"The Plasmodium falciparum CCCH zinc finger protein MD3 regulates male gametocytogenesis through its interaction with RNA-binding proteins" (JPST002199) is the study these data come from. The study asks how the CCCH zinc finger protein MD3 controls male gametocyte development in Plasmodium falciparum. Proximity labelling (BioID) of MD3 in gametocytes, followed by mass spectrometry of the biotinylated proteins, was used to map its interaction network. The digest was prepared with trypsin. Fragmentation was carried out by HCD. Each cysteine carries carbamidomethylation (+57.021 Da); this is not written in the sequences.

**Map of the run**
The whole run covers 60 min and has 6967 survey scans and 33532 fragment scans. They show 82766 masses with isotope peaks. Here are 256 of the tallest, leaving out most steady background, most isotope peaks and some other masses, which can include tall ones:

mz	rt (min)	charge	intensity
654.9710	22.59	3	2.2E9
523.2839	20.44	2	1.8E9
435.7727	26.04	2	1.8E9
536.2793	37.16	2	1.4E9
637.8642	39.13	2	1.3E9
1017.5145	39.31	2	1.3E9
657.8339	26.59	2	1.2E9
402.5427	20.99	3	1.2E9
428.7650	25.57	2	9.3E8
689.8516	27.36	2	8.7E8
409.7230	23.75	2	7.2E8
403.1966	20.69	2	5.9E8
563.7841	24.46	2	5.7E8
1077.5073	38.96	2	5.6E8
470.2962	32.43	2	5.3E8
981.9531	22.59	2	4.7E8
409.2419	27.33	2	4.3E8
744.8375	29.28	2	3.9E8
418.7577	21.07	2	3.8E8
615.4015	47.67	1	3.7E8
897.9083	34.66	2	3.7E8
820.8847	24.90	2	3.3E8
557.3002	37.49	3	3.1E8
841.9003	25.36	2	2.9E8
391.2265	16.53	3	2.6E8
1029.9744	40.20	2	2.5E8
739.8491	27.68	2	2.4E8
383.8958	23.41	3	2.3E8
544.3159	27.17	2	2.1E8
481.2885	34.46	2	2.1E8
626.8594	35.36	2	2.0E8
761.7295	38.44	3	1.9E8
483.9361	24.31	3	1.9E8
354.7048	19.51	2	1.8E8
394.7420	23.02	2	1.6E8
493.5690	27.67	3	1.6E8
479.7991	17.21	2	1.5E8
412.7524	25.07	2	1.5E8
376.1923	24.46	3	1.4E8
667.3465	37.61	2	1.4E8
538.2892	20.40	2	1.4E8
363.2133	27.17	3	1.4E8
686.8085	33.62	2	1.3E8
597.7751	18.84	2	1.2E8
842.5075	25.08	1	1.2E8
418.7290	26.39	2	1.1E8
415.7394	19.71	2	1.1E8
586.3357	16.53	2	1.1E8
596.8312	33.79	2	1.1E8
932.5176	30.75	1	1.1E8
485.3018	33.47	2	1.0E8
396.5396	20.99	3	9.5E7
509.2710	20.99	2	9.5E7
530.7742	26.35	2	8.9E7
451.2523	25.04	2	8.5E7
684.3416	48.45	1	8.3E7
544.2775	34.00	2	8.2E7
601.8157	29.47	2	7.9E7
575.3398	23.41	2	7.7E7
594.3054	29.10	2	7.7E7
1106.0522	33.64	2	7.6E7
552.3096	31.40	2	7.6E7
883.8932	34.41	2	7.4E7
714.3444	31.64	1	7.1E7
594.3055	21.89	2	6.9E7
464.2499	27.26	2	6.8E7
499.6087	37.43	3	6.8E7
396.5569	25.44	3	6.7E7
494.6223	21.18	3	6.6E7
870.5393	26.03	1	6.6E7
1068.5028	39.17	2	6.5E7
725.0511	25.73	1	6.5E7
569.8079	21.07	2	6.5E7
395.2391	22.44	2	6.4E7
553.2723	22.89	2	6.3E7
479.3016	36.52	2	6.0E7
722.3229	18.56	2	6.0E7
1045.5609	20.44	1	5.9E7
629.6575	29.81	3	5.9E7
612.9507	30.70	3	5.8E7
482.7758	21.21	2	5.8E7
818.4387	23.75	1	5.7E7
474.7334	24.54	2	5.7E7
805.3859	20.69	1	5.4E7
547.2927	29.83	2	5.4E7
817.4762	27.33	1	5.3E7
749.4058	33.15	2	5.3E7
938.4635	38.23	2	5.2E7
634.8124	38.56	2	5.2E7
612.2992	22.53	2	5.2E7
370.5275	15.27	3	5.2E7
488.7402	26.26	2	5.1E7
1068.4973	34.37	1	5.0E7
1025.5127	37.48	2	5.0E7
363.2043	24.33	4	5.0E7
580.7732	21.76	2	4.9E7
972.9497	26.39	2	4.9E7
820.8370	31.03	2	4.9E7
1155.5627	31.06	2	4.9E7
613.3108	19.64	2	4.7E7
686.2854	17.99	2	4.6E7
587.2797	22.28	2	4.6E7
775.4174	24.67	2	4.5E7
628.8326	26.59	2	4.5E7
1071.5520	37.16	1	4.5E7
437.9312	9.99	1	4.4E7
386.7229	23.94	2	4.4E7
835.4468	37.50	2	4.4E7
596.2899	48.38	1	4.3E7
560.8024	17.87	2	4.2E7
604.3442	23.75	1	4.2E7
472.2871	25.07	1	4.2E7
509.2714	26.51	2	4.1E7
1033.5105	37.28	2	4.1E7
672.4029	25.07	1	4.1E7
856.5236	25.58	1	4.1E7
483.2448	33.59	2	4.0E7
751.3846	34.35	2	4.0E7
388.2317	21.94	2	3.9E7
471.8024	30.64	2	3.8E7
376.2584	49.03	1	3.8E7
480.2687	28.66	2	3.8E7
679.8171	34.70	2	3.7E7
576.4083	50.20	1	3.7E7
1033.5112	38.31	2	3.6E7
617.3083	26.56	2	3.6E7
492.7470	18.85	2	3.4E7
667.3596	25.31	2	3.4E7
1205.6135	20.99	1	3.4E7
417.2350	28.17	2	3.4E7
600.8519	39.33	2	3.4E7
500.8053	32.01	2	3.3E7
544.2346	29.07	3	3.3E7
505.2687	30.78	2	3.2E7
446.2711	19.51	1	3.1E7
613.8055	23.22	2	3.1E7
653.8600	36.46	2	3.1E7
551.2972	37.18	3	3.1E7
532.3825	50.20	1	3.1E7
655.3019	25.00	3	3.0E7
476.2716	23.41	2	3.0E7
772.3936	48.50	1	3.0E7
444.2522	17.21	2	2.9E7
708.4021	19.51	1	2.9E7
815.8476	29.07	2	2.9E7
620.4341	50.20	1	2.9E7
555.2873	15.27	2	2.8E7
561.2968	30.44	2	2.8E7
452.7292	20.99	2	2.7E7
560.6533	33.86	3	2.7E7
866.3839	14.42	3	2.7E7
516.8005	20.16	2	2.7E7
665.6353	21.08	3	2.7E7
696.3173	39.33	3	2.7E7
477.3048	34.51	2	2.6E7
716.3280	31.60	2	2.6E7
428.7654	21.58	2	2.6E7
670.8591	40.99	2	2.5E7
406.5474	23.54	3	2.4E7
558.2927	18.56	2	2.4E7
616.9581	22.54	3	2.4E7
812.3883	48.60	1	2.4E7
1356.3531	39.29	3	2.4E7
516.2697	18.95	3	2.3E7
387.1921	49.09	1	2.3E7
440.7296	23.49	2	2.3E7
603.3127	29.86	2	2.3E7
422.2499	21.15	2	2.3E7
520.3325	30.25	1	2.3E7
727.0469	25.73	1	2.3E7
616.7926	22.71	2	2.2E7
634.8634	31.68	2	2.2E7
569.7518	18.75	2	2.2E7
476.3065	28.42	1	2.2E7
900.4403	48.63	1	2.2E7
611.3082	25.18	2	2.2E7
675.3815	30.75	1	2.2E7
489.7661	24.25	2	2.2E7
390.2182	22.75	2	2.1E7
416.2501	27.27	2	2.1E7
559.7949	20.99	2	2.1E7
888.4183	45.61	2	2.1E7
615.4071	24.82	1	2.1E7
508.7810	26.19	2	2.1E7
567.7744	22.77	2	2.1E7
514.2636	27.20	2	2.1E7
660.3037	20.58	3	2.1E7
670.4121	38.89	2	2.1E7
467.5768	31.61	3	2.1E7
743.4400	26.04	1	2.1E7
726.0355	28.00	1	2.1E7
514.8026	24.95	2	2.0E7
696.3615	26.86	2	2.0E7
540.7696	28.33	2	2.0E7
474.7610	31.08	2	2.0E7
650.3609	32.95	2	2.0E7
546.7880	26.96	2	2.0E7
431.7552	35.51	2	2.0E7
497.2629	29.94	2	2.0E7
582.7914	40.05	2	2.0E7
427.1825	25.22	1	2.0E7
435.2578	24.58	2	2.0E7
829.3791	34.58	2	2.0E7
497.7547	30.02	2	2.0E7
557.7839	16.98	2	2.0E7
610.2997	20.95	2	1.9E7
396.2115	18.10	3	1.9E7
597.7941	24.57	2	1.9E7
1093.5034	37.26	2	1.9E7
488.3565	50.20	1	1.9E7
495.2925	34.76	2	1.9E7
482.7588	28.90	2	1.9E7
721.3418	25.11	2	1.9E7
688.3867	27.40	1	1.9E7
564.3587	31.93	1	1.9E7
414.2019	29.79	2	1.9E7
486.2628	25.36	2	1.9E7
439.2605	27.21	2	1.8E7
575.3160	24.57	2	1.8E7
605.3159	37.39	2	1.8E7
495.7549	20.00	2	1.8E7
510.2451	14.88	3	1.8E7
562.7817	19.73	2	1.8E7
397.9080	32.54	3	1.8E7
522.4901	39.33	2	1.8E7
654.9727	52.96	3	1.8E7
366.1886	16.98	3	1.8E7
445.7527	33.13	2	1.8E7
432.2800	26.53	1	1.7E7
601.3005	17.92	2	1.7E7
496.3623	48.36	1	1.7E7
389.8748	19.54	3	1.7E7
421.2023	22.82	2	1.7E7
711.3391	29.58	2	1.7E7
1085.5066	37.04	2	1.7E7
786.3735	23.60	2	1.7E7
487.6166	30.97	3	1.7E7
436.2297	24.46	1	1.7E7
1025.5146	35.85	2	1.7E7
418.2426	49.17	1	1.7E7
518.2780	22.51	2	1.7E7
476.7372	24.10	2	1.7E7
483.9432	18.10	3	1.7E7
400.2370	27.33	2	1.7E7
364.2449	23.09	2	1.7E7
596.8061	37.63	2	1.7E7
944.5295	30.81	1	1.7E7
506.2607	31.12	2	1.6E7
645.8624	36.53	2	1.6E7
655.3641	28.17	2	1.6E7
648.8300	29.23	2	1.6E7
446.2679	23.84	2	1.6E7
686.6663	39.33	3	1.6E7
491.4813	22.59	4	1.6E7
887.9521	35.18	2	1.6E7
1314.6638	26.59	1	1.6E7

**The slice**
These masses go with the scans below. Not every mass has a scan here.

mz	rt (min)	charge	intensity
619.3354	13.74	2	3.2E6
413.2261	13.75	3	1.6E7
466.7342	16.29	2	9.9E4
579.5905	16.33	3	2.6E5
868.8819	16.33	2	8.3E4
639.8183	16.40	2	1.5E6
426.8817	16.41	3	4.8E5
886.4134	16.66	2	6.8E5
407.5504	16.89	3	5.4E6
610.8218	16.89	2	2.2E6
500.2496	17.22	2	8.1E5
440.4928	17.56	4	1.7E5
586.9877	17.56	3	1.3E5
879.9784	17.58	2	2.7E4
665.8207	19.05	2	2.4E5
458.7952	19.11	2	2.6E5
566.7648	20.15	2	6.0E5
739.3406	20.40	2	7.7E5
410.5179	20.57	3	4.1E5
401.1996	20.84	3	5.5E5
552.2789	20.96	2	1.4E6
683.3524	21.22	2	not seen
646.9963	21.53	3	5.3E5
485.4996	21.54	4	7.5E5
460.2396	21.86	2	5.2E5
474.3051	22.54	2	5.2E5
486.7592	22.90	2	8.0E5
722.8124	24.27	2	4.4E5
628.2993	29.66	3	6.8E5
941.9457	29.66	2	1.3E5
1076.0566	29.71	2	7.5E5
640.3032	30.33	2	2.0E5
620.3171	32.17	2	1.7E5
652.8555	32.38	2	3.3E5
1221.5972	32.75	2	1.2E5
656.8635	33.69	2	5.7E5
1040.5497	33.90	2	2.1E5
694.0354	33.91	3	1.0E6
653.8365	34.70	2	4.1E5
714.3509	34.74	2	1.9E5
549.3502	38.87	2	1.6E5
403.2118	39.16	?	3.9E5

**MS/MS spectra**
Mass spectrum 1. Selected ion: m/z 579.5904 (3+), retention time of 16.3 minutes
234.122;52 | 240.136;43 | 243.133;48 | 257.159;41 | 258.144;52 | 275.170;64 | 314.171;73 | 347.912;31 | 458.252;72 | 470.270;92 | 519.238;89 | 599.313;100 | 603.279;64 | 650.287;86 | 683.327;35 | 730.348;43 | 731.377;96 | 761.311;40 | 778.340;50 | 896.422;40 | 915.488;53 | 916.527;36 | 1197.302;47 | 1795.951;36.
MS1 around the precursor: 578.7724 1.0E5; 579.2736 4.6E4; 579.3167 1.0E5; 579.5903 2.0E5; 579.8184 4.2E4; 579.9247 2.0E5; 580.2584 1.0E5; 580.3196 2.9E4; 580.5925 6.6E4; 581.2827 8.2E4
Fragment ions: 275.17 [y2]; 519.24 [y4]; 650.29 [y5]; 778.34 [y6]; 257.16 [b2]; 470.27 [b4]; 599.31 [b5]; 730.35 [b6]; 258.14 [y2-NH3]; 761.31 [y6-NH3]; 240.14 [b2-NH3]
Likeliest peptide: KQNVEMNDQMDEQK [99%]

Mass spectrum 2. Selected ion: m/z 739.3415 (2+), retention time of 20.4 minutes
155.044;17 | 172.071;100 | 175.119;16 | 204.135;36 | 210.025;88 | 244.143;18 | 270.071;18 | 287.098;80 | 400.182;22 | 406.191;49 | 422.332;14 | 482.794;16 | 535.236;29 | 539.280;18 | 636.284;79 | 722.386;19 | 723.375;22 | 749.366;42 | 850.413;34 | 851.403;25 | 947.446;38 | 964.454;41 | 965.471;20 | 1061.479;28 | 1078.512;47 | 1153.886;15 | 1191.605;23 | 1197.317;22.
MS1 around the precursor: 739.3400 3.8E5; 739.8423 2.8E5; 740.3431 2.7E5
Fragment ions: 204.14 [y2]; 406.19 [y4]; 535.24 [y5]; 636.28 [y6]; 749.37 [y7]; 850.41 [y8]; 964.45 [y9]; 1078.51 [y10]; 172.07 [b2]; 287.10 [b3]; 400.18 [b4]; 1061.48 [y10-NH3]; 155.04 [b2-NH3]; 270.07 [b3-NH3]
Likeliest peptide: NGDLNNTLTESDGK [99%]

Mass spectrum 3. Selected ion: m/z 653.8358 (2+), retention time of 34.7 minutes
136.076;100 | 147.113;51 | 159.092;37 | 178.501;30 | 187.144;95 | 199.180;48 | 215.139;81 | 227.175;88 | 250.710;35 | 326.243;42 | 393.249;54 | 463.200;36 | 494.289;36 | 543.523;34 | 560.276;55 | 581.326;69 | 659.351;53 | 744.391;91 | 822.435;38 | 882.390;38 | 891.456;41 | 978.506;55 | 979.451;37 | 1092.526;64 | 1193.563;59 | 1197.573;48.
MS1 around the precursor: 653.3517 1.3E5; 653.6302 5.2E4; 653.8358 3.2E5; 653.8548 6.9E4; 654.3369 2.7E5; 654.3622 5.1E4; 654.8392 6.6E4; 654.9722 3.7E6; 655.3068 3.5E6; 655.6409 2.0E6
Fragment ions: 147.11 [y1]; 393.25 [y3]; 494.29 [y4]; 581.33 [y5]; 744.39 [y6]; 891.46 [y7]; 1092.53 [y9]; 1193.56 [y10]; 215.14 [b2]; 187.14 [a2]; 136.08 [imm. Y]
Likeliest peptide: LTNSFYSTFVK [99%]

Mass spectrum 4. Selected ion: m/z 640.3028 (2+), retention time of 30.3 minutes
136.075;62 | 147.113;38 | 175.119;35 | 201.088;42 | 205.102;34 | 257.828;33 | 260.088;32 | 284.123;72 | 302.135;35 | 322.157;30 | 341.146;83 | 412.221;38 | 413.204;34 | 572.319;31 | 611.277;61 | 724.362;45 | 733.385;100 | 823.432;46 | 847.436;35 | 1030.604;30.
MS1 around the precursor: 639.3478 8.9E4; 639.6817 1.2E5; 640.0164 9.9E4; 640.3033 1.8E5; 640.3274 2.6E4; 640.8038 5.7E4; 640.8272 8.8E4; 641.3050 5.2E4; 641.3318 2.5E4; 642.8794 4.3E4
Fragment ions: 147.11 [y1]; 733.39 [y6]; 847.44 [y7]; 201.09 [b2]; 302.14 [b3]; 284.12 [b3-H2O]; 341.15 [int. NPE]
Likeliest peptide: EATMNPENVFK [95%]

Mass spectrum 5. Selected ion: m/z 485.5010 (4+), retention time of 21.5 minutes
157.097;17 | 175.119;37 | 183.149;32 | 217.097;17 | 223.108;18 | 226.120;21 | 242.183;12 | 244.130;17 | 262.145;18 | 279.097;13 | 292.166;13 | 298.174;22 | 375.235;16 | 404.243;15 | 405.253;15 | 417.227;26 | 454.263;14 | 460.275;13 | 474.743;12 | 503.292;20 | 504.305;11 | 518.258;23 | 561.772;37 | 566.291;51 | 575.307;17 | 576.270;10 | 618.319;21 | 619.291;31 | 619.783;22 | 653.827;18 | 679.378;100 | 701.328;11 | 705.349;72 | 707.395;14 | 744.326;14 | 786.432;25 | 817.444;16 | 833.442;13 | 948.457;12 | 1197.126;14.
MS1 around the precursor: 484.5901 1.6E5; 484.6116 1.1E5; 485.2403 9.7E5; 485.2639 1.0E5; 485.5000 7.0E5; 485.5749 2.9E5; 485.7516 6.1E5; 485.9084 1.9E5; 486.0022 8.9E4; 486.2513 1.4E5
Fragment ions: 175.12 [y1]; 375.24 [y3]; 503.29 [y4]; 618.32 [y5]; 705.35 [y6]; 833.44 [y7]; 417.23 [y7++]; 948.46 [y8]; 474.74 [y8++]; 518.26 [y9++]; 561.77 [y10++]; 619.29 [y11++]; 744.33 [y13++]; 242.18 [b2]; 817.44 [b7]; 244.13 [int. DK]; 279.10 [int. YD]; 298.17 [int. PLS]
Likeliest peptide: IKPLSYDSSDKSDQSLR [99%]

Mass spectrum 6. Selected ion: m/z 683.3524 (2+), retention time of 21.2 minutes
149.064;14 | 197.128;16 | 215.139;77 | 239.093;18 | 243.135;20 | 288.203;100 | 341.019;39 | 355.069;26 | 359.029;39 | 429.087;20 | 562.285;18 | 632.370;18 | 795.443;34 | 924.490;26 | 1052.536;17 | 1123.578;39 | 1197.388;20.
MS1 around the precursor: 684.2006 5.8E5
Fragment ions: 288.20 [y2]; 632.37 [y5]; 795.44 [y6]; 924.49 [y7]; 1052.54 [y8]; 1123.58 [y9]; 562.29 [y9++]; 243.14 [b2]; 215.14 [a2]
Likeliest peptide: EIAQEYKTDLR [99%]

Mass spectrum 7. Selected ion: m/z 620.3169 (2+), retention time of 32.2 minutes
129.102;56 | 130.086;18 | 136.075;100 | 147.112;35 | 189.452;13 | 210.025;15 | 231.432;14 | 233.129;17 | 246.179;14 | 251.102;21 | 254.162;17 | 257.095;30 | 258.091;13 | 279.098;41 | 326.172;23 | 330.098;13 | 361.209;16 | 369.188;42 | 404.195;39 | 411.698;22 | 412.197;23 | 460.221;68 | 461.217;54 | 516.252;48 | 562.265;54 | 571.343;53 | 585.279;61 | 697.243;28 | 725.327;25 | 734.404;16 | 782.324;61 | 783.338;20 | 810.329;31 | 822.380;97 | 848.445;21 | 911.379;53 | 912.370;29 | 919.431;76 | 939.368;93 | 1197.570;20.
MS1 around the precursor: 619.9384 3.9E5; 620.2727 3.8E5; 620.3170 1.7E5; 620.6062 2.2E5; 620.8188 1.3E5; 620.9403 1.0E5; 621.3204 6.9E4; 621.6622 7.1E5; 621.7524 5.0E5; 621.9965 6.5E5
Fragment ions: 147.11 [y1]; 246.18 [y2]; 361.21 [y3]; 571.34 [y5]; 734.40 [y6]; 848.45 [y7]; 279.10 [b2]; 129.10 [y1-H2O]; 130.09 [y1-NH3]; 251.10 [a2]; 326.17 [int. PID]; 136.08 [imm. Y]
Likeliest peptide: YDINYPIDVK [99%]

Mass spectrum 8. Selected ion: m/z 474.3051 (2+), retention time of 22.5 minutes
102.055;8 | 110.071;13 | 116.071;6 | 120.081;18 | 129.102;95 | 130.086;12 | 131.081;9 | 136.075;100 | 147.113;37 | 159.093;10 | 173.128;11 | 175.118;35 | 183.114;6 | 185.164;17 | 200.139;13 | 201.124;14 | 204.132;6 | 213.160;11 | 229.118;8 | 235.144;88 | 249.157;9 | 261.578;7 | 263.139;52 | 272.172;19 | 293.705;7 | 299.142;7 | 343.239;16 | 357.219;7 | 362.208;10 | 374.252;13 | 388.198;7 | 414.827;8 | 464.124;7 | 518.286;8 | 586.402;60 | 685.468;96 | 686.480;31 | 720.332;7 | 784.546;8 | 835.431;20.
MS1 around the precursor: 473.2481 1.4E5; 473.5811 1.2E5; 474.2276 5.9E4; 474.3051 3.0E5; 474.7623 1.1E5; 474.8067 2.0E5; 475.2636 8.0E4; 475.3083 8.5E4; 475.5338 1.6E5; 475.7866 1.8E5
Fragment ions: 175.12 [y1]; 374.25 [y3]; 586.40 [y5]; 293.71 [y5++]; 685.47 [y6]; 343.24 [y6++]; 784.55 [y7]; 263.14 [b2]; 362.21 [b3]; 357.22 [y3-NH3]; 235.14 [a2]; 185.16 [int. VL-CO]; 200.14 [int. AK]; 213.16 [int. VL]; 136.08 [imm. Y]
Likeliest peptide: YVVLVAKR [65%]; YVVIVAKR [30%]
Leucine and isoleucine cannot be told apart here.

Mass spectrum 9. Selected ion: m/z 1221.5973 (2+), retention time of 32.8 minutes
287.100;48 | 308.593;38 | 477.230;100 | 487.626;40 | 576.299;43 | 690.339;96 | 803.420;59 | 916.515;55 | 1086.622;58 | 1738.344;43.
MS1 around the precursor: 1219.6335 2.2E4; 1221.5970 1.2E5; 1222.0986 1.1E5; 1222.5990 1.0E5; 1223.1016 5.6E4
Fragment ions: 477.23 [y4]; 576.30 [y5]; 690.34 [y6]; 803.42 [y7]; 916.52 [y8]; 1086.62 [y10]; 287.10 [b3]
Likeliest peptide: NGDVNLNGNTNNEGLLINVDTNK [90%]

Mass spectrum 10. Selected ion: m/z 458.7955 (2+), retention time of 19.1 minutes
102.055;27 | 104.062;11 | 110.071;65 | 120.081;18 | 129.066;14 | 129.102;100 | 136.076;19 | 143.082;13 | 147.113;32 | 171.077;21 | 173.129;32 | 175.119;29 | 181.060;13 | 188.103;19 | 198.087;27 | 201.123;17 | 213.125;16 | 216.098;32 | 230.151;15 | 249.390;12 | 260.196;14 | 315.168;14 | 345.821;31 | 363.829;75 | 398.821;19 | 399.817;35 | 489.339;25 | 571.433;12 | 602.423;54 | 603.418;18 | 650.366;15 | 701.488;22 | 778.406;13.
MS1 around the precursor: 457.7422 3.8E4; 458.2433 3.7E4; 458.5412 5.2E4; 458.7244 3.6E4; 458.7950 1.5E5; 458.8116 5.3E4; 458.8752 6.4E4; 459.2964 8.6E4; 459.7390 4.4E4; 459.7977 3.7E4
Fragment ions: 147.11 [y1]; 260.20 [y2]; 489.34 [y4]; 602.42 [y5]; 701.49 [y6]; 216.10 [b2]; 315.17 [b3]; 129.10 [y1-H2O]; 198.09 [b2-H2O]; 188.10 [a2]
Likeliest peptide: NTVITKLK [90%]

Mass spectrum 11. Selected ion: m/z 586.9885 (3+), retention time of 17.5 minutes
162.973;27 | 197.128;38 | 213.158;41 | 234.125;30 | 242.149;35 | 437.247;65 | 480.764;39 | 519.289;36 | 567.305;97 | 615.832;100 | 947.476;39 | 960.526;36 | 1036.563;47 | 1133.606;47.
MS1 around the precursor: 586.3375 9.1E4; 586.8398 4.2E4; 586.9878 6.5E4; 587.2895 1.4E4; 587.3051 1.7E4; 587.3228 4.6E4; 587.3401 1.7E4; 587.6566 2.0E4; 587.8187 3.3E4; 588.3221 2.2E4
Fragment ions: 1036.56 [y9]; 1133.61 [y10]; 567.31 [y10++]; 615.83 [y11++]; 242.15 [b3]
Likeliest peptide: AAVVTSPPPTTAPHKER [90%]

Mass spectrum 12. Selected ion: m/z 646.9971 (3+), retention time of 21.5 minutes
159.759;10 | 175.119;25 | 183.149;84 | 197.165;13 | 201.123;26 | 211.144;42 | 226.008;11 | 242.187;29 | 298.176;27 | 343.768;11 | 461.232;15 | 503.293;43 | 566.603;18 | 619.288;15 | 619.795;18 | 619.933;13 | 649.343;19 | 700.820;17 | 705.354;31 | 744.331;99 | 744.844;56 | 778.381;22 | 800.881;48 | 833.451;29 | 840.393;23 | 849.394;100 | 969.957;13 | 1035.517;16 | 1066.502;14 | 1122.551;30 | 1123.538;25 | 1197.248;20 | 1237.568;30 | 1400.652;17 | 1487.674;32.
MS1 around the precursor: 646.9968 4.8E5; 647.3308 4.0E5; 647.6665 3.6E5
The same neutral mass as scan 5, in a different charge state and at about the same time. Recurring here: that scan's b2, y1, y4, y6, y7, y11++ and y13++.
Fragment ions: 175.12 [y1]; 503.29 [y4]; 705.35 [y6]; 833.45 [y7]; 1035.52 [y9]; 1122.55 [y10]; 1237.57 [y11]; 619.29 [y11++]; 1400.65 [y12]; 700.82 [y12++]; 1487.67 [y13]; 744.33 [y13++]; 800.88 [y14++]; 849.39 [y15++]; 566.60 [y15+++]; 242.19 [b2]; 840.39 [y15-H2O++]; 183.15 [int. PL-CO]; 201.12 [int. LS]; 211.14 [int. PL]; 298.18 [int. PLS]; 619.80 [y11++ 13C]
Likeliest peptide: IKPLSYDSSDKSDQSLR [99%]

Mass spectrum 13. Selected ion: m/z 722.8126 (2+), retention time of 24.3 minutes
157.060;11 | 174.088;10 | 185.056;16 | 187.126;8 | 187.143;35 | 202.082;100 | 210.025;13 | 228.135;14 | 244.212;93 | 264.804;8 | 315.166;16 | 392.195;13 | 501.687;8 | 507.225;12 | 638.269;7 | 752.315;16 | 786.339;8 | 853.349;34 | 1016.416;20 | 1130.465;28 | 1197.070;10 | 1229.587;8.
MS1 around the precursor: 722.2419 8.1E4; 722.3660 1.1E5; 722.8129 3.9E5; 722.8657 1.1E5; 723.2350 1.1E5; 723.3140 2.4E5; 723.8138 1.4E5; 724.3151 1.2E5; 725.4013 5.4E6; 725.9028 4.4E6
Fragment ions: 392.20 [y3]; 507.23 [y4]; 638.27 [y5]; 752.32 [y6]; 853.35 [y7]; 1016.42 [y8]; 1130.47 [y9]; 202.08 [b2]; 315.17 [b3]; 185.06 [b2-NH3]; 174.09 [a2]; 228.14 [int. NI]
Likeliest peptide: SNINYTNMDNMK [99%]

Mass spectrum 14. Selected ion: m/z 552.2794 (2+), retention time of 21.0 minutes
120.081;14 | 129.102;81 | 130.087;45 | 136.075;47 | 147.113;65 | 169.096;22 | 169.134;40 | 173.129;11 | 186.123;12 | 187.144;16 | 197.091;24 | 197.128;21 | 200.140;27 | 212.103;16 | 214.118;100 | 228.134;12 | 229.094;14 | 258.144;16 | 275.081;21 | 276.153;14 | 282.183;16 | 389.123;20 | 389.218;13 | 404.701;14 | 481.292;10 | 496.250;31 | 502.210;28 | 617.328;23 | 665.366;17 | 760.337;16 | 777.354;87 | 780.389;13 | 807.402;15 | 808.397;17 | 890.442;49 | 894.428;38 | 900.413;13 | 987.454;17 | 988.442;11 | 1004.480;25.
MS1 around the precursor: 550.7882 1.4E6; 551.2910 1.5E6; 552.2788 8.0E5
Fragment ions: 147.11 [y1]; 276.15 [y2]; 617.33 [y5]; 777.35 [y6]; 890.44 [y7]; 1004.48 [y8]; 214.12 [b2]; 129.10 [y1-H2O]; 130.09 [y1-NH3]; 258.14 [y2-H2O]; 760.34 [y6-NH3]; 987.45 [y8-NH3]; 197.09 [b2-NH3]; 186.12 [a2]; 200.14 [int. NI-CO]; 228.13 [int. NI]; 229.09 [int. NN]; 275.08 [int. CN]; 389.12 [int. CNN]; 502.21 [int. NICN]
Likeliest peptide: VNICNNIEK [99%]

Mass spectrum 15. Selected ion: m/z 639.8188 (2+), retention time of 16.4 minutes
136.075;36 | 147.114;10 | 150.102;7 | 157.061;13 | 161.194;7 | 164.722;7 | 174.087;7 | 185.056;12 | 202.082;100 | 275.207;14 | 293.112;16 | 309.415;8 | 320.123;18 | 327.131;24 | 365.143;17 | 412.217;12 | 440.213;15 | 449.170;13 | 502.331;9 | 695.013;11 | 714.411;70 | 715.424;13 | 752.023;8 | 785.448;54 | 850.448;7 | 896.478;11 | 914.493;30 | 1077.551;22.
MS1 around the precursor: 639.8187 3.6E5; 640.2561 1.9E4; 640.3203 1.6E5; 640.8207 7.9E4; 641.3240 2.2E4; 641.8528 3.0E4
Fragment ions: 147.11 [y1]; 275.21 [y2]; 502.33 [y4]; 714.41 [y6]; 785.45 [y7]; 914.49 [y8]; 1077.55 [y9]; 202.08 [b2]; 365.14 [b3]; 896.48 [y8-H2O]; 185.06 [b2-NH3]; 174.09 [a2]; 293.11 [int. YE]; 327.13 [int. PDN]; 440.21 [int. PDNI]; 136.08 [imm. Y]
Likeliest peptide: SNYEAPDNIKK [99%]

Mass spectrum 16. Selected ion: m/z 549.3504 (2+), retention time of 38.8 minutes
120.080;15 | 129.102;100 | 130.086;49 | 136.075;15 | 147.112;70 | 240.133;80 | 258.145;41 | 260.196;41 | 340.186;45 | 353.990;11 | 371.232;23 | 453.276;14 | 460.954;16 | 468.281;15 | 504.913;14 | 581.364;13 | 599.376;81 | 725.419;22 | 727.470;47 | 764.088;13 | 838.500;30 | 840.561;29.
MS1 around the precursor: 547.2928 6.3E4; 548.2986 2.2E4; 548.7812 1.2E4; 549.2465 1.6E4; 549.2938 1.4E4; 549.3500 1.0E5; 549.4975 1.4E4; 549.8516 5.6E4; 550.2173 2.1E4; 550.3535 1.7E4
Fragment ions: 147.11 [y1]; 260.20 [y2]; 599.38 [y5]; 727.47 [y6]; 840.56 [y7]; 258.15 [b3]; 371.23 [b4]; 725.42 [b7]; 838.50 [b8]; 129.10 [y1-H2O]; 130.09 [y1-NH3]; 581.36 [y5-H2O]; 240.13 [b3-H2O]; 340.19 [int. PEI]; 468.28 [int. LKPE]
Likeliest peptide: GSLLKPEILK [99%]

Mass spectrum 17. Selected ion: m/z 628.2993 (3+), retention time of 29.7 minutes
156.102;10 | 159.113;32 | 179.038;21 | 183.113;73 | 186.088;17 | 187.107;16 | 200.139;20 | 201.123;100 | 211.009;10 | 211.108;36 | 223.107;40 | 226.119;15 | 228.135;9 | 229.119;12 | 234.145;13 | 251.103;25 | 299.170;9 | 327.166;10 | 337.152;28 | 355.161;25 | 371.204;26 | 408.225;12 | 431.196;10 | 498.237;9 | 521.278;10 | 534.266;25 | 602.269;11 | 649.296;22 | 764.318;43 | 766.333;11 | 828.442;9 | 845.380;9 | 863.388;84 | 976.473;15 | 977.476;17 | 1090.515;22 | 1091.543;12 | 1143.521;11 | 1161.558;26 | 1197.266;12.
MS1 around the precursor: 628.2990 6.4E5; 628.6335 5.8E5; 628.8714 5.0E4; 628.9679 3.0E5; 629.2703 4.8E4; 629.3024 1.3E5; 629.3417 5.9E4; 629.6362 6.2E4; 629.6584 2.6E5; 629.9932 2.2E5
Fragment ions: 234.15 [y2]; 371.20 [y3]; 534.27 [y4]; 649.30 [y5]; 764.32 [y6]; 863.39 [y7]; 976.47 [y8]; 1090.52 [y9]; 1161.56 [y10]; 229.12 [b2]; 845.38 [y7-H2O]; 211.11 [b2-H2O]; 355.16 [b4-H2O]; 201.12 [a2]; 159.11 [int. SV-CO]; 186.09 [int. AN]; 187.11 [int. SV]; 200.14 [int. NI-CO]; 223.11 [int. SY-CO]; 228.14 [int. NI]; 251.10 [int. SY]; 299.17 [int. ANI]; 977.48 [y8 13C]
Likeliest peptide: EVGSVSYANIVDDYHSK [99%]

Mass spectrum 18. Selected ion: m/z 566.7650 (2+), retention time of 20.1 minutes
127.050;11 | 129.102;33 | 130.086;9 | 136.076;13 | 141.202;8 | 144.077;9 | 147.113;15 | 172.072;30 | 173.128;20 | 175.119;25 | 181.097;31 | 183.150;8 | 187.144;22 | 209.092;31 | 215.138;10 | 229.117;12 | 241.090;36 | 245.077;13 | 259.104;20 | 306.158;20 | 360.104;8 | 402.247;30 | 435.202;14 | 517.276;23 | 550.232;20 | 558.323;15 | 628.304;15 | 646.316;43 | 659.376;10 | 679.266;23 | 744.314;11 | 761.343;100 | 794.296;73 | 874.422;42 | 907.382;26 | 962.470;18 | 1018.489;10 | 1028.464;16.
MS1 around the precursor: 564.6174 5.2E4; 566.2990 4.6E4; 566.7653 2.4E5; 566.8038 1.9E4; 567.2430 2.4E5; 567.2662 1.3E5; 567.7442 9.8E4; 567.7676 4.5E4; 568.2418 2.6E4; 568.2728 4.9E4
Fragment ions: 175.12 [y1]; 402.25 [y3]; 517.28 [y4]; 646.32 [y5]; 761.34 [y6]; 874.42 [y7]; 1018.49 [y9]; 172.07 [b2]; 259.10 [b3]; 628.30 [y5-H2O]; 744.31 [y6-NH3]; 241.09 [b3-H2O]; 144.08 [a2]; 229.12 [int. LD]; 245.08 [int. DE]; 360.10 [int. DED]
Likeliest peptide: NGSLDEDLNR [99%]

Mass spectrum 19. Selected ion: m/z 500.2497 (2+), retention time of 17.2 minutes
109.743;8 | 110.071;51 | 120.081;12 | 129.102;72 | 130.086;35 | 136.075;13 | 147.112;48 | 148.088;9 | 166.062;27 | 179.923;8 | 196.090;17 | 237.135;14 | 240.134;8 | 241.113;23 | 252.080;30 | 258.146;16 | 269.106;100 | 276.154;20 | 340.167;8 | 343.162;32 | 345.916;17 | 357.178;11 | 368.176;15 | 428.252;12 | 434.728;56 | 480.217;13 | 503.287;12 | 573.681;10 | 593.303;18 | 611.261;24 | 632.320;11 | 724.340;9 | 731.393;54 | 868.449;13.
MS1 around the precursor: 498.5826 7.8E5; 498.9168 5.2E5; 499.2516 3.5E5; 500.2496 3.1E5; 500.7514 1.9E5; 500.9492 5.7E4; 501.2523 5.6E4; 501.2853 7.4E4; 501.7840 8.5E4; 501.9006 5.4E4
Fragment ions: 147.11 [y1]; 276.15 [y2]; 503.29 [y4]; 632.32 [y5]; 731.39 [y6]; 868.45 [y7]; 434.73 [y7++]; 269.11 [b2]; 368.18 [b3]; 611.26 [b5]; 724.34 [b6]; 129.10 [y1-H2O]; 130.09 [y1-NH3]; 258.15 [y2-H2O]; 241.11 [a2]; 237.14 [int. HV]; 343.16 [int. VEN]; 357.18 [int. ENI]; 480.22 [int. HVEN]; 110.07 [imm. H]
Likeliest peptide: MHVENIEK [99%]

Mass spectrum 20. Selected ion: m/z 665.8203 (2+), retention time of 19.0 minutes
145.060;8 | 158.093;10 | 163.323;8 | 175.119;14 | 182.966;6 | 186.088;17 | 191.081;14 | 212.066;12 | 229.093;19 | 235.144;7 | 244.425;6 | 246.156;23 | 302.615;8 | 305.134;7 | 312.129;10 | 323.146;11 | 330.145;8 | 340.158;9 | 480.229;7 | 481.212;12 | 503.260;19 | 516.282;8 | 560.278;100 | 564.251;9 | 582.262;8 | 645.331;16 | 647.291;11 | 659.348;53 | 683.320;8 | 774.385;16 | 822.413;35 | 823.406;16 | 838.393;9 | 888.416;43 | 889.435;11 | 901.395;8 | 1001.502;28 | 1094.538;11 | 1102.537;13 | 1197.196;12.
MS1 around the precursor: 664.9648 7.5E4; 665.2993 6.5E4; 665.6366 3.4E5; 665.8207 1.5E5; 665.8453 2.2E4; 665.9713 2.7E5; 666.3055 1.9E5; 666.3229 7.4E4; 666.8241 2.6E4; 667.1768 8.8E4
Fragment ions: 175.12 [y1]; 645.33 [y5]; 888.42 [y7]; 1001.50 [y8]; 1102.54 [y9]; 229.09 [b2]; 330.15 [b3]; 158.09 [y1-NH3]; 212.07 [b2-NH3]; 312.13 [b3-H2O]
Likeliest peptide: NNTLNEENNLR [99%]

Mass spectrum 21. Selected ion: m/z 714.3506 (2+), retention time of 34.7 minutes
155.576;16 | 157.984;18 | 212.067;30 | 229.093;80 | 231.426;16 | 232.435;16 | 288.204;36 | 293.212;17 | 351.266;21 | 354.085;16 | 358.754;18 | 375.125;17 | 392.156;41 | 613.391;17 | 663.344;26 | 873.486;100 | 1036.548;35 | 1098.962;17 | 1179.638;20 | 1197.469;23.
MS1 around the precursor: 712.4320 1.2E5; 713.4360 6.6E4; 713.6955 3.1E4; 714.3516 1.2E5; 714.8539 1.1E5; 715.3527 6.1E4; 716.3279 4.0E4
Fragment ions: 288.20 [y2]; 663.34 [y5]; 873.49 [y7]; 1036.55 [y8]; 229.09 [b2]; 392.16 [b3]; 212.07 [b2-NH3]; 375.13 [b3-NH3]
Likeliest peptide: NNYYPLPYDIR [99%]

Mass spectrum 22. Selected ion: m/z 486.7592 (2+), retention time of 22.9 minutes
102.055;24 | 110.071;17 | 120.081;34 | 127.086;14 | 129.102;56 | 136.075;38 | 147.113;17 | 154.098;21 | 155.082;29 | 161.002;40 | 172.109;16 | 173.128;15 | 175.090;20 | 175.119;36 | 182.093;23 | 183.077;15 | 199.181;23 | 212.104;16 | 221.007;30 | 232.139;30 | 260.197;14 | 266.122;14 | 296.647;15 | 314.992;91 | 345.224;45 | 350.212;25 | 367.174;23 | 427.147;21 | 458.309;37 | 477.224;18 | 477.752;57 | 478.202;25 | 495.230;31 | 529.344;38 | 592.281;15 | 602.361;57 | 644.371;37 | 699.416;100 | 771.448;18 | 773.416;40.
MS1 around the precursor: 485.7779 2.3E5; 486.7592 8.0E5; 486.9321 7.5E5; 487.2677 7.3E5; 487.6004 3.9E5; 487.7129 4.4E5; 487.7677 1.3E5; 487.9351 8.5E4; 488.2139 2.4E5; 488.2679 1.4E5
Fragment ions: 175.12 [y1]; 232.14 [y2]; 345.22 [y3]; 458.31 [y4]; 529.34 [y5]; 644.37 [y6]; 773.42 [y7]; 182.09 [b2-H2O]; 183.08 [b2-NH3]; 427.15 [b4-NH3]; 172.11 [a2]; 477.75 [precursor-H2O++]; 102.06 [imm. E]
Likeliest peptide: QAEDAILGR [99%]
Probable co-eluting peptide: QTHQPPAPNSLIR/3 at m/z 486.93, with 367.17 [b3]; 495.23 [b4]; 592.28 [b5]; 602.36 [y5]; 699.42 [y6]

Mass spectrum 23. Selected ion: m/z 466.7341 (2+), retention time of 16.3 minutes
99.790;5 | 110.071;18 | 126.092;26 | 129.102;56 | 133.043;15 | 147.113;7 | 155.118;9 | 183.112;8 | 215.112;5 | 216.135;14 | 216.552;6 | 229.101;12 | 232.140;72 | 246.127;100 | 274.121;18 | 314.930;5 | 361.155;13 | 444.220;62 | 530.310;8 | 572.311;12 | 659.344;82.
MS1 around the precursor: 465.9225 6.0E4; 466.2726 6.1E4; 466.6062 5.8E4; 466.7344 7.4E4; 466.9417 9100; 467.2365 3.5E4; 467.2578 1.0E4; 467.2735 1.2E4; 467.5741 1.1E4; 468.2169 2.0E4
Fragment ions: 232.14 [y2]; 444.22 [y4]; 572.31 [y5]; 659.34 [y6]; 274.12 [b2]; 361.16 [b3]; 215.11 [y2-NH3]; 133.04 [a1]; 246.13 [a2]; 216.14 [int. SK]
Likeliest peptide: CLSKPDGR [98%]

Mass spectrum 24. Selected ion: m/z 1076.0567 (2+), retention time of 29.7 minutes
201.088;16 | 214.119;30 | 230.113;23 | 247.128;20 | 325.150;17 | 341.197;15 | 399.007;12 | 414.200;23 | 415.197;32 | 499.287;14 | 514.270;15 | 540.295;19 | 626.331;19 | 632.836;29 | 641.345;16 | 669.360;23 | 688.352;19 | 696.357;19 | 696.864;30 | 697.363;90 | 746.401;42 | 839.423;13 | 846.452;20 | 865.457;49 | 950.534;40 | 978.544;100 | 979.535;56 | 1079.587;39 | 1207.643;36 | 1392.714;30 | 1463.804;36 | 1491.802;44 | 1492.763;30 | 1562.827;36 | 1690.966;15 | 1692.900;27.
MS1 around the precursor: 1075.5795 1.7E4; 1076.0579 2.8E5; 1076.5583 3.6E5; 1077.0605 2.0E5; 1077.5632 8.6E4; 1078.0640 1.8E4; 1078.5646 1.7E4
Fragment ions: 247.13 [y2]; 341.20 [b3]; 626.33 [b6]; 697.36 [b7]; 865.46 [b9]; 978.54 [b10]; 1079.59 [b11]; 540.30 [b11++]; 1207.64 [b12]; 632.84 [b13++]; 1392.71 [b14]; 696.86 [b14++]; 1491.80 [b15]; 746.40 [b15++]; 1562.83 [b16]; 846.45 [b17++]; 688.35 [b14-NH3++]; 1463.80 [a15]; 201.09 [int. AE]; 214.12 [int. GGV]; 230.11 [int. TQ]; 415.20 [int. TQGQ]
Likeliest peptide: SPRPTSAPAITQGQVAEGGVLD [99%]

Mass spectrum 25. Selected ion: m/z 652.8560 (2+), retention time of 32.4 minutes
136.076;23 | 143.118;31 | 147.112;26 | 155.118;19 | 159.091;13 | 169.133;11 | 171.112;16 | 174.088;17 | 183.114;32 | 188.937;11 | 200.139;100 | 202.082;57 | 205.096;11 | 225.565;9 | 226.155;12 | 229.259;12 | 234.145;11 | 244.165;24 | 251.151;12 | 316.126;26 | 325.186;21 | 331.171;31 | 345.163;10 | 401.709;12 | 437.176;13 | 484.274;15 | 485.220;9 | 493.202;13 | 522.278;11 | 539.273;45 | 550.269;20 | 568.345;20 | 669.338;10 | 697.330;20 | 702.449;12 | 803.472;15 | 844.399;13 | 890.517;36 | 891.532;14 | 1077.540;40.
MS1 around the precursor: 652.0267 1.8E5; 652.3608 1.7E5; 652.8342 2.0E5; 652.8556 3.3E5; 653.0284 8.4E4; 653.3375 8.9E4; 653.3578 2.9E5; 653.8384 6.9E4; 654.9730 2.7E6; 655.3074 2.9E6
Fragment ions: 147.11 [y1]; 702.45 [y6]; 803.47 [y7]; 890.52 [y8]; 202.08 [b2]; 316.13 [b3]; 174.09 [a2]
Likeliest peptide: NSNVSTLSLLEK [99%]

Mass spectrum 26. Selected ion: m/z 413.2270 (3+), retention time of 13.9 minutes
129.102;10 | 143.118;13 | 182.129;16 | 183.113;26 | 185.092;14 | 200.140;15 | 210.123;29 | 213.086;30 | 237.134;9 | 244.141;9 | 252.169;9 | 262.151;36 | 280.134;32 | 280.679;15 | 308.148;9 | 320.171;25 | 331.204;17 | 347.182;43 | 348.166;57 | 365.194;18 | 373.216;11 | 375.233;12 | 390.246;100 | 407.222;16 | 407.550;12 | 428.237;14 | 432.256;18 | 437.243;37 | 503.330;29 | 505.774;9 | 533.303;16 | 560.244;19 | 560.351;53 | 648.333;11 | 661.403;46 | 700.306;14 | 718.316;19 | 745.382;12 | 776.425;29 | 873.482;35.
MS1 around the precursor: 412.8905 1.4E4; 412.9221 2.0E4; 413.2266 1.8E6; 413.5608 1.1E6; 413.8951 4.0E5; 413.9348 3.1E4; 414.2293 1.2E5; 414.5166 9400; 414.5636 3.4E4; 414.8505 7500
Fragment ions: 390.25 [y3]; 503.33 [y4]; 252.17 [y4++]; 560.35 [y5]; 280.68 [y5++]; 661.40 [y6]; 331.20 [y6++]; 776.43 [y7]; 873.48 [y8]; 437.24 [y8++]; 505.77 [y9++]; 365.19 [b3]; 129.10 [y1-H2O]; 373.22 [y3-NH3]; 428.24 [y8-H2O++]; 210.12 [b2-H2O]; 347.18 [b3-H2O]; 348.17 [b3-NH3]; 560.24 [b5-NH3]; 280.13 [b5-H2O++]; 718.32 [b7-NH3]; 200.14 [a2]; 407.22 [precursor-H2O+++]; 407.55 [precursor-NH3+++]; 185.09 [int. PD-CO]; 213.09 [int. PD]; 237.13 [int. VH]; 244.14 [int. SR]
Likeliest peptide: QVHPDTGISRK [99%]

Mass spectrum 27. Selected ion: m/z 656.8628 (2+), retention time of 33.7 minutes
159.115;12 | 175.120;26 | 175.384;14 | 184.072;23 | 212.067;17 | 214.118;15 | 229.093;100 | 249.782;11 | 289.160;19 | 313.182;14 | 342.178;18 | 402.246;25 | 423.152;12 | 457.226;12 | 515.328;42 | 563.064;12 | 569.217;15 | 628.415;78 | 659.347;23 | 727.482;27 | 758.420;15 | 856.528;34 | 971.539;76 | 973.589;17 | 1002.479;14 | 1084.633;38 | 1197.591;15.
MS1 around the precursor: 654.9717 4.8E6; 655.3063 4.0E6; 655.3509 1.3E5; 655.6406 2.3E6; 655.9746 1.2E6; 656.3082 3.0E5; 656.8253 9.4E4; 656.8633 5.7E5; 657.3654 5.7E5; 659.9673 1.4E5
Fragment ions: 175.12 [y1]; 289.16 [y2]; 402.25 [y3]; 515.33 [y4]; 628.42 [y5]; 727.48 [y6]; 856.53 [y7]; 971.54 [y8]; 1084.63 [y9]; 229.09 [b2]; 342.18 [b3]; 212.07 [b2-NH3]; 569.22 [b5-NH3]; 457.23 [int. LDEV]
Likeliest peptide: NNLDEVIIINR [99%]

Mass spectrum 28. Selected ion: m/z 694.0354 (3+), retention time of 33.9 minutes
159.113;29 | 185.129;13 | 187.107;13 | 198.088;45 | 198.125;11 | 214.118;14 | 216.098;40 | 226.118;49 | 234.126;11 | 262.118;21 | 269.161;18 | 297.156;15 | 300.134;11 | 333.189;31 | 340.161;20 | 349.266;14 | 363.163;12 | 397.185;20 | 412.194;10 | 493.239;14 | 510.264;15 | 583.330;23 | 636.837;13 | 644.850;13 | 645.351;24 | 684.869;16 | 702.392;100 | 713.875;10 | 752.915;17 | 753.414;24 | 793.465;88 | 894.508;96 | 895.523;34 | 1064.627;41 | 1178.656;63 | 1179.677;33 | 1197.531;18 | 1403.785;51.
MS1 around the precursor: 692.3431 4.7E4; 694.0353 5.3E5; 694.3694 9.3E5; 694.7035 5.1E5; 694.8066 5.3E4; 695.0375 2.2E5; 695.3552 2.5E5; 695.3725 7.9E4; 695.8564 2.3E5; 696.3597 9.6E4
Fragment ions: 333.19 [y3]; 583.33 [y5]; 793.47 [y7]; 894.51 [y8]; 1064.63 [y10]; 1178.66 [y11]; 1403.79 [y13]; 702.39 [y13++]; 752.92 [y14++]; 216.10 [b3]; 644.85 [y12-H2O++]; 645.35 [y12-NH3++]; 198.09 [b3-H2O]; 297.16 [b4-H2O]; 159.11 [int. SV-CO]; 185.13 [int. IA]; 187.11 [int. SV]; 198.13 [int. PQ-CO]; 214.12 [int. VN]; 226.12 [int. PQ]; 234.13 [int. NF-CO]; 262.12 [int. NF]; 340.16 [int. PQN]; 397.19 [int. PQNG]; 510.26 [int. PQNGI]; 753.41 [y14++ 13C]
Likeliest peptide: GASVNFTPQNGITPLHIASR [90%]

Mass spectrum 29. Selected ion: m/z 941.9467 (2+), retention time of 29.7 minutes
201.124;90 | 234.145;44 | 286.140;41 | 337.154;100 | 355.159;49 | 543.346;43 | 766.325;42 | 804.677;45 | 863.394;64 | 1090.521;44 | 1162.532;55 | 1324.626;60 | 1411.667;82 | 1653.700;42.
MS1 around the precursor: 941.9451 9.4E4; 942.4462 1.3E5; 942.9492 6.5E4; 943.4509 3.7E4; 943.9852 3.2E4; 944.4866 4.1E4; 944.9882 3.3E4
Same neutral mass as scan 17, in a different charge state and at about the same time. Recurring here: that scan's y2, y7 and y9.
Fragment ions: 234.15 [y2]; 863.39 [y7]; 1090.52 [y9]; 1324.63 [y11]; 1411.67 [y12]; 286.14 [b3]; 355.16 [b4-H2O]; 201.12 [a2]
Likeliest peptide: EVGSVSYANIVDDYHSK [90%]

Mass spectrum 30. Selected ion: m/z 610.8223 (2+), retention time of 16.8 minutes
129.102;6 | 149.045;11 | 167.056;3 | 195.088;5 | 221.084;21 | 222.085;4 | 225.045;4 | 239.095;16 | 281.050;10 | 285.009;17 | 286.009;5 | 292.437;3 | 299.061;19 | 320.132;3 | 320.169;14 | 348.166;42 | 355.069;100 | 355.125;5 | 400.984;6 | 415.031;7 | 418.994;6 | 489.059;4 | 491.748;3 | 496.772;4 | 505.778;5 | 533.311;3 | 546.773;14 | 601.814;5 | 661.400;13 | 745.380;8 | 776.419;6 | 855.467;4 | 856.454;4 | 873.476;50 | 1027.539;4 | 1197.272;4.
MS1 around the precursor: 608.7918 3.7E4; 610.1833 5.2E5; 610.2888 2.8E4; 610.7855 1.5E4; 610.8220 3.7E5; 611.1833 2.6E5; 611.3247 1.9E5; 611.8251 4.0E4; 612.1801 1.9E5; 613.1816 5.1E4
Against scan 26, the neutral mass is about 17.03 Da lighter. The peaks in common include scan 26's y6, y7, y8 and y9++. Shifted by that mass: scan 26's b3 to 348.17.
Fragment ions: 661.40 [y6]; 776.42 [y7]; 873.48 [y8]; 505.78 [y9++]; 348.17 [b3]; 129.10 [y1-H2O]; 855.47 [y8-H2O]; 856.45 [y8-NH3]; 496.77 [y9-H2O++]; 320.17 [a3]; 601.81 [precursor-H2O++]
Likeliest peptide: [-17.0265]-QVHPDTGISRK [90%]

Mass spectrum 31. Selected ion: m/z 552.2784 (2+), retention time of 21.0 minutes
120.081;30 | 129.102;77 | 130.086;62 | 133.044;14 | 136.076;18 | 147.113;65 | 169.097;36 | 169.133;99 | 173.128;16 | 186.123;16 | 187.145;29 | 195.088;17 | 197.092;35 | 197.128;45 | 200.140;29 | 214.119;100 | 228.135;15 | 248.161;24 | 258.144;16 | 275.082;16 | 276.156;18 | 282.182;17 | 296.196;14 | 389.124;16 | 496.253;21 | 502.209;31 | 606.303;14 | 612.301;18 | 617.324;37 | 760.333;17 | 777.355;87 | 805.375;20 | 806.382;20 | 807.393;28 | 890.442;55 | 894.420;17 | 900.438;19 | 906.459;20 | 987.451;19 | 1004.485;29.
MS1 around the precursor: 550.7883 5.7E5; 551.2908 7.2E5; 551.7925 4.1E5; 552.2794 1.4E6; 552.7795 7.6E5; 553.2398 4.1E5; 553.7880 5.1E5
The same precursor as scan 14 and at about the same time. Recurring here: that scan's b2, y1, y2, y5, y6, y7 and y8.
Fragment ions: 147.11 [y1]; 276.16 [y2]; 617.32 [y5]; 777.36 [y6]; 890.44 [y7]; 1004.49 [y8]; 214.12 [b2]; 129.10 [y1-H2O]; 130.09 [y1-NH3]; 258.14 [y2-H2O]; 760.33 [y6-NH3]; 987.45 [y8-NH3]; 197.09 [b2-NH3]; 186.12 [a2]; 200.14 [int. NI-CO]; 228.14 [int. NI]; 275.08 [int. CN]; 389.12 [int. CNN]; 502.21 [int. NICN]; 133.04 [imm. C(cam)]
Likeliest peptide: VNICNNIEK [99%]

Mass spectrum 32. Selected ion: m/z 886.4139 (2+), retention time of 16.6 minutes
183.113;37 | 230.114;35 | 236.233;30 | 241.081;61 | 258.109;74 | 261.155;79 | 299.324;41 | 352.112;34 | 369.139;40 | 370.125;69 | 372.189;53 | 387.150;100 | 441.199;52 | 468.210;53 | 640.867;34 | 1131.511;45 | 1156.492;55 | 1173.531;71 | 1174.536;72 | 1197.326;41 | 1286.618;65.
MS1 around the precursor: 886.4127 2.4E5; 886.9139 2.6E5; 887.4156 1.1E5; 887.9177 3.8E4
Fragment ions: 261.16 [y2]; 1173.53 [y10]; 1286.62 [y11]; 258.11 [b2]; 387.15 [b3]; 372.19 [y3-H2O]; 1156.49 [y10-NH3]; 241.08 [b2-NH3]; 369.14 [b3-H2O]; 370.13 [b3-NH3]; 468.21 [b4-H2O]; 230.11 [a2]; 1174.54 [y10 13C]
Likeliest peptide: QEEVINNNNNNVENK [90%]

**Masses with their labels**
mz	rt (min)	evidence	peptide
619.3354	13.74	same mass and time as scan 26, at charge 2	QVHPDTGISRK
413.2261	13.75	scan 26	QVHPDTGISRK
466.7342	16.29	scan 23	CLSKPDGR
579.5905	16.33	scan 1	KQNVEMNDQMDEQK
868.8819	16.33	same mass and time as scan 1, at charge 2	KQNVEMNDQMDEQK
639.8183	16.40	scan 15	SNYEAPDNIKK
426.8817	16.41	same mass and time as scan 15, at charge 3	SNYEAPDNIKK
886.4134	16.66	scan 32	QEEVINNNNNNVENK
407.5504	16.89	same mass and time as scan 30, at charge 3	[-17.0265]-QVHPDTGISRK
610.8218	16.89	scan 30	[-17.0265]-QVHPDTGISRK
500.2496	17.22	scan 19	MHVENIEK
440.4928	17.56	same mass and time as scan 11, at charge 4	AAVVTSPPPTTAPHKER
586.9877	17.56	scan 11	AAVVTSPPPTTAPHKER
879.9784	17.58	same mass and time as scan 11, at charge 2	AAVVTSPPPTTAPHKER
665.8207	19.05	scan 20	NNTLNEENNLR
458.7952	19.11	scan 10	NTVITKLK
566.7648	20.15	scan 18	NGSLDEDLNR
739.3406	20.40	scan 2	NGDLNNTLTESDGK
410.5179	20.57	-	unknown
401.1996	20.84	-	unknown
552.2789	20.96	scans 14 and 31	VNICNNIEK
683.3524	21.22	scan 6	EIAQEYKTDLR
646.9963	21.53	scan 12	IKPLSYDSSDKSDQSLR
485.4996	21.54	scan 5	IKPLSYDSSDKSDQSLR
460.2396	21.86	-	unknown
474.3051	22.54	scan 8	YVVLVAKR (I or L uncertain)
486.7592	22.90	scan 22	QAEDAILGR
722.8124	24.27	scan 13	SNINYTNMDNMK
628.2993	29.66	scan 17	EVGSVSYANIVDDYHSK
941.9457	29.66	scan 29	EVGSVSYANIVDDYHSK
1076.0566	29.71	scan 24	SPRPTSAPAITQGQVAEGGVLD
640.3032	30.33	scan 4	EATMNPENVFK
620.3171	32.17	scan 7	YDINYPIDVK
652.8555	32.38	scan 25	NSNVSTLSLLEK
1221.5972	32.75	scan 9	NGDVNLNGNTNNEGLLINVDTNK
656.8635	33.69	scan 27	NNLDEVIIINR
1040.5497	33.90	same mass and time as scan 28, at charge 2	GASVNFTPQNGITPLHIASR
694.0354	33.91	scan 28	GASVNFTPQNGITPLHIASR
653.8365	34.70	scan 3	LTNSFYSTFVK
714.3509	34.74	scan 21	NNYYPLPYDIR
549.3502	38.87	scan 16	GSLLKPEILK
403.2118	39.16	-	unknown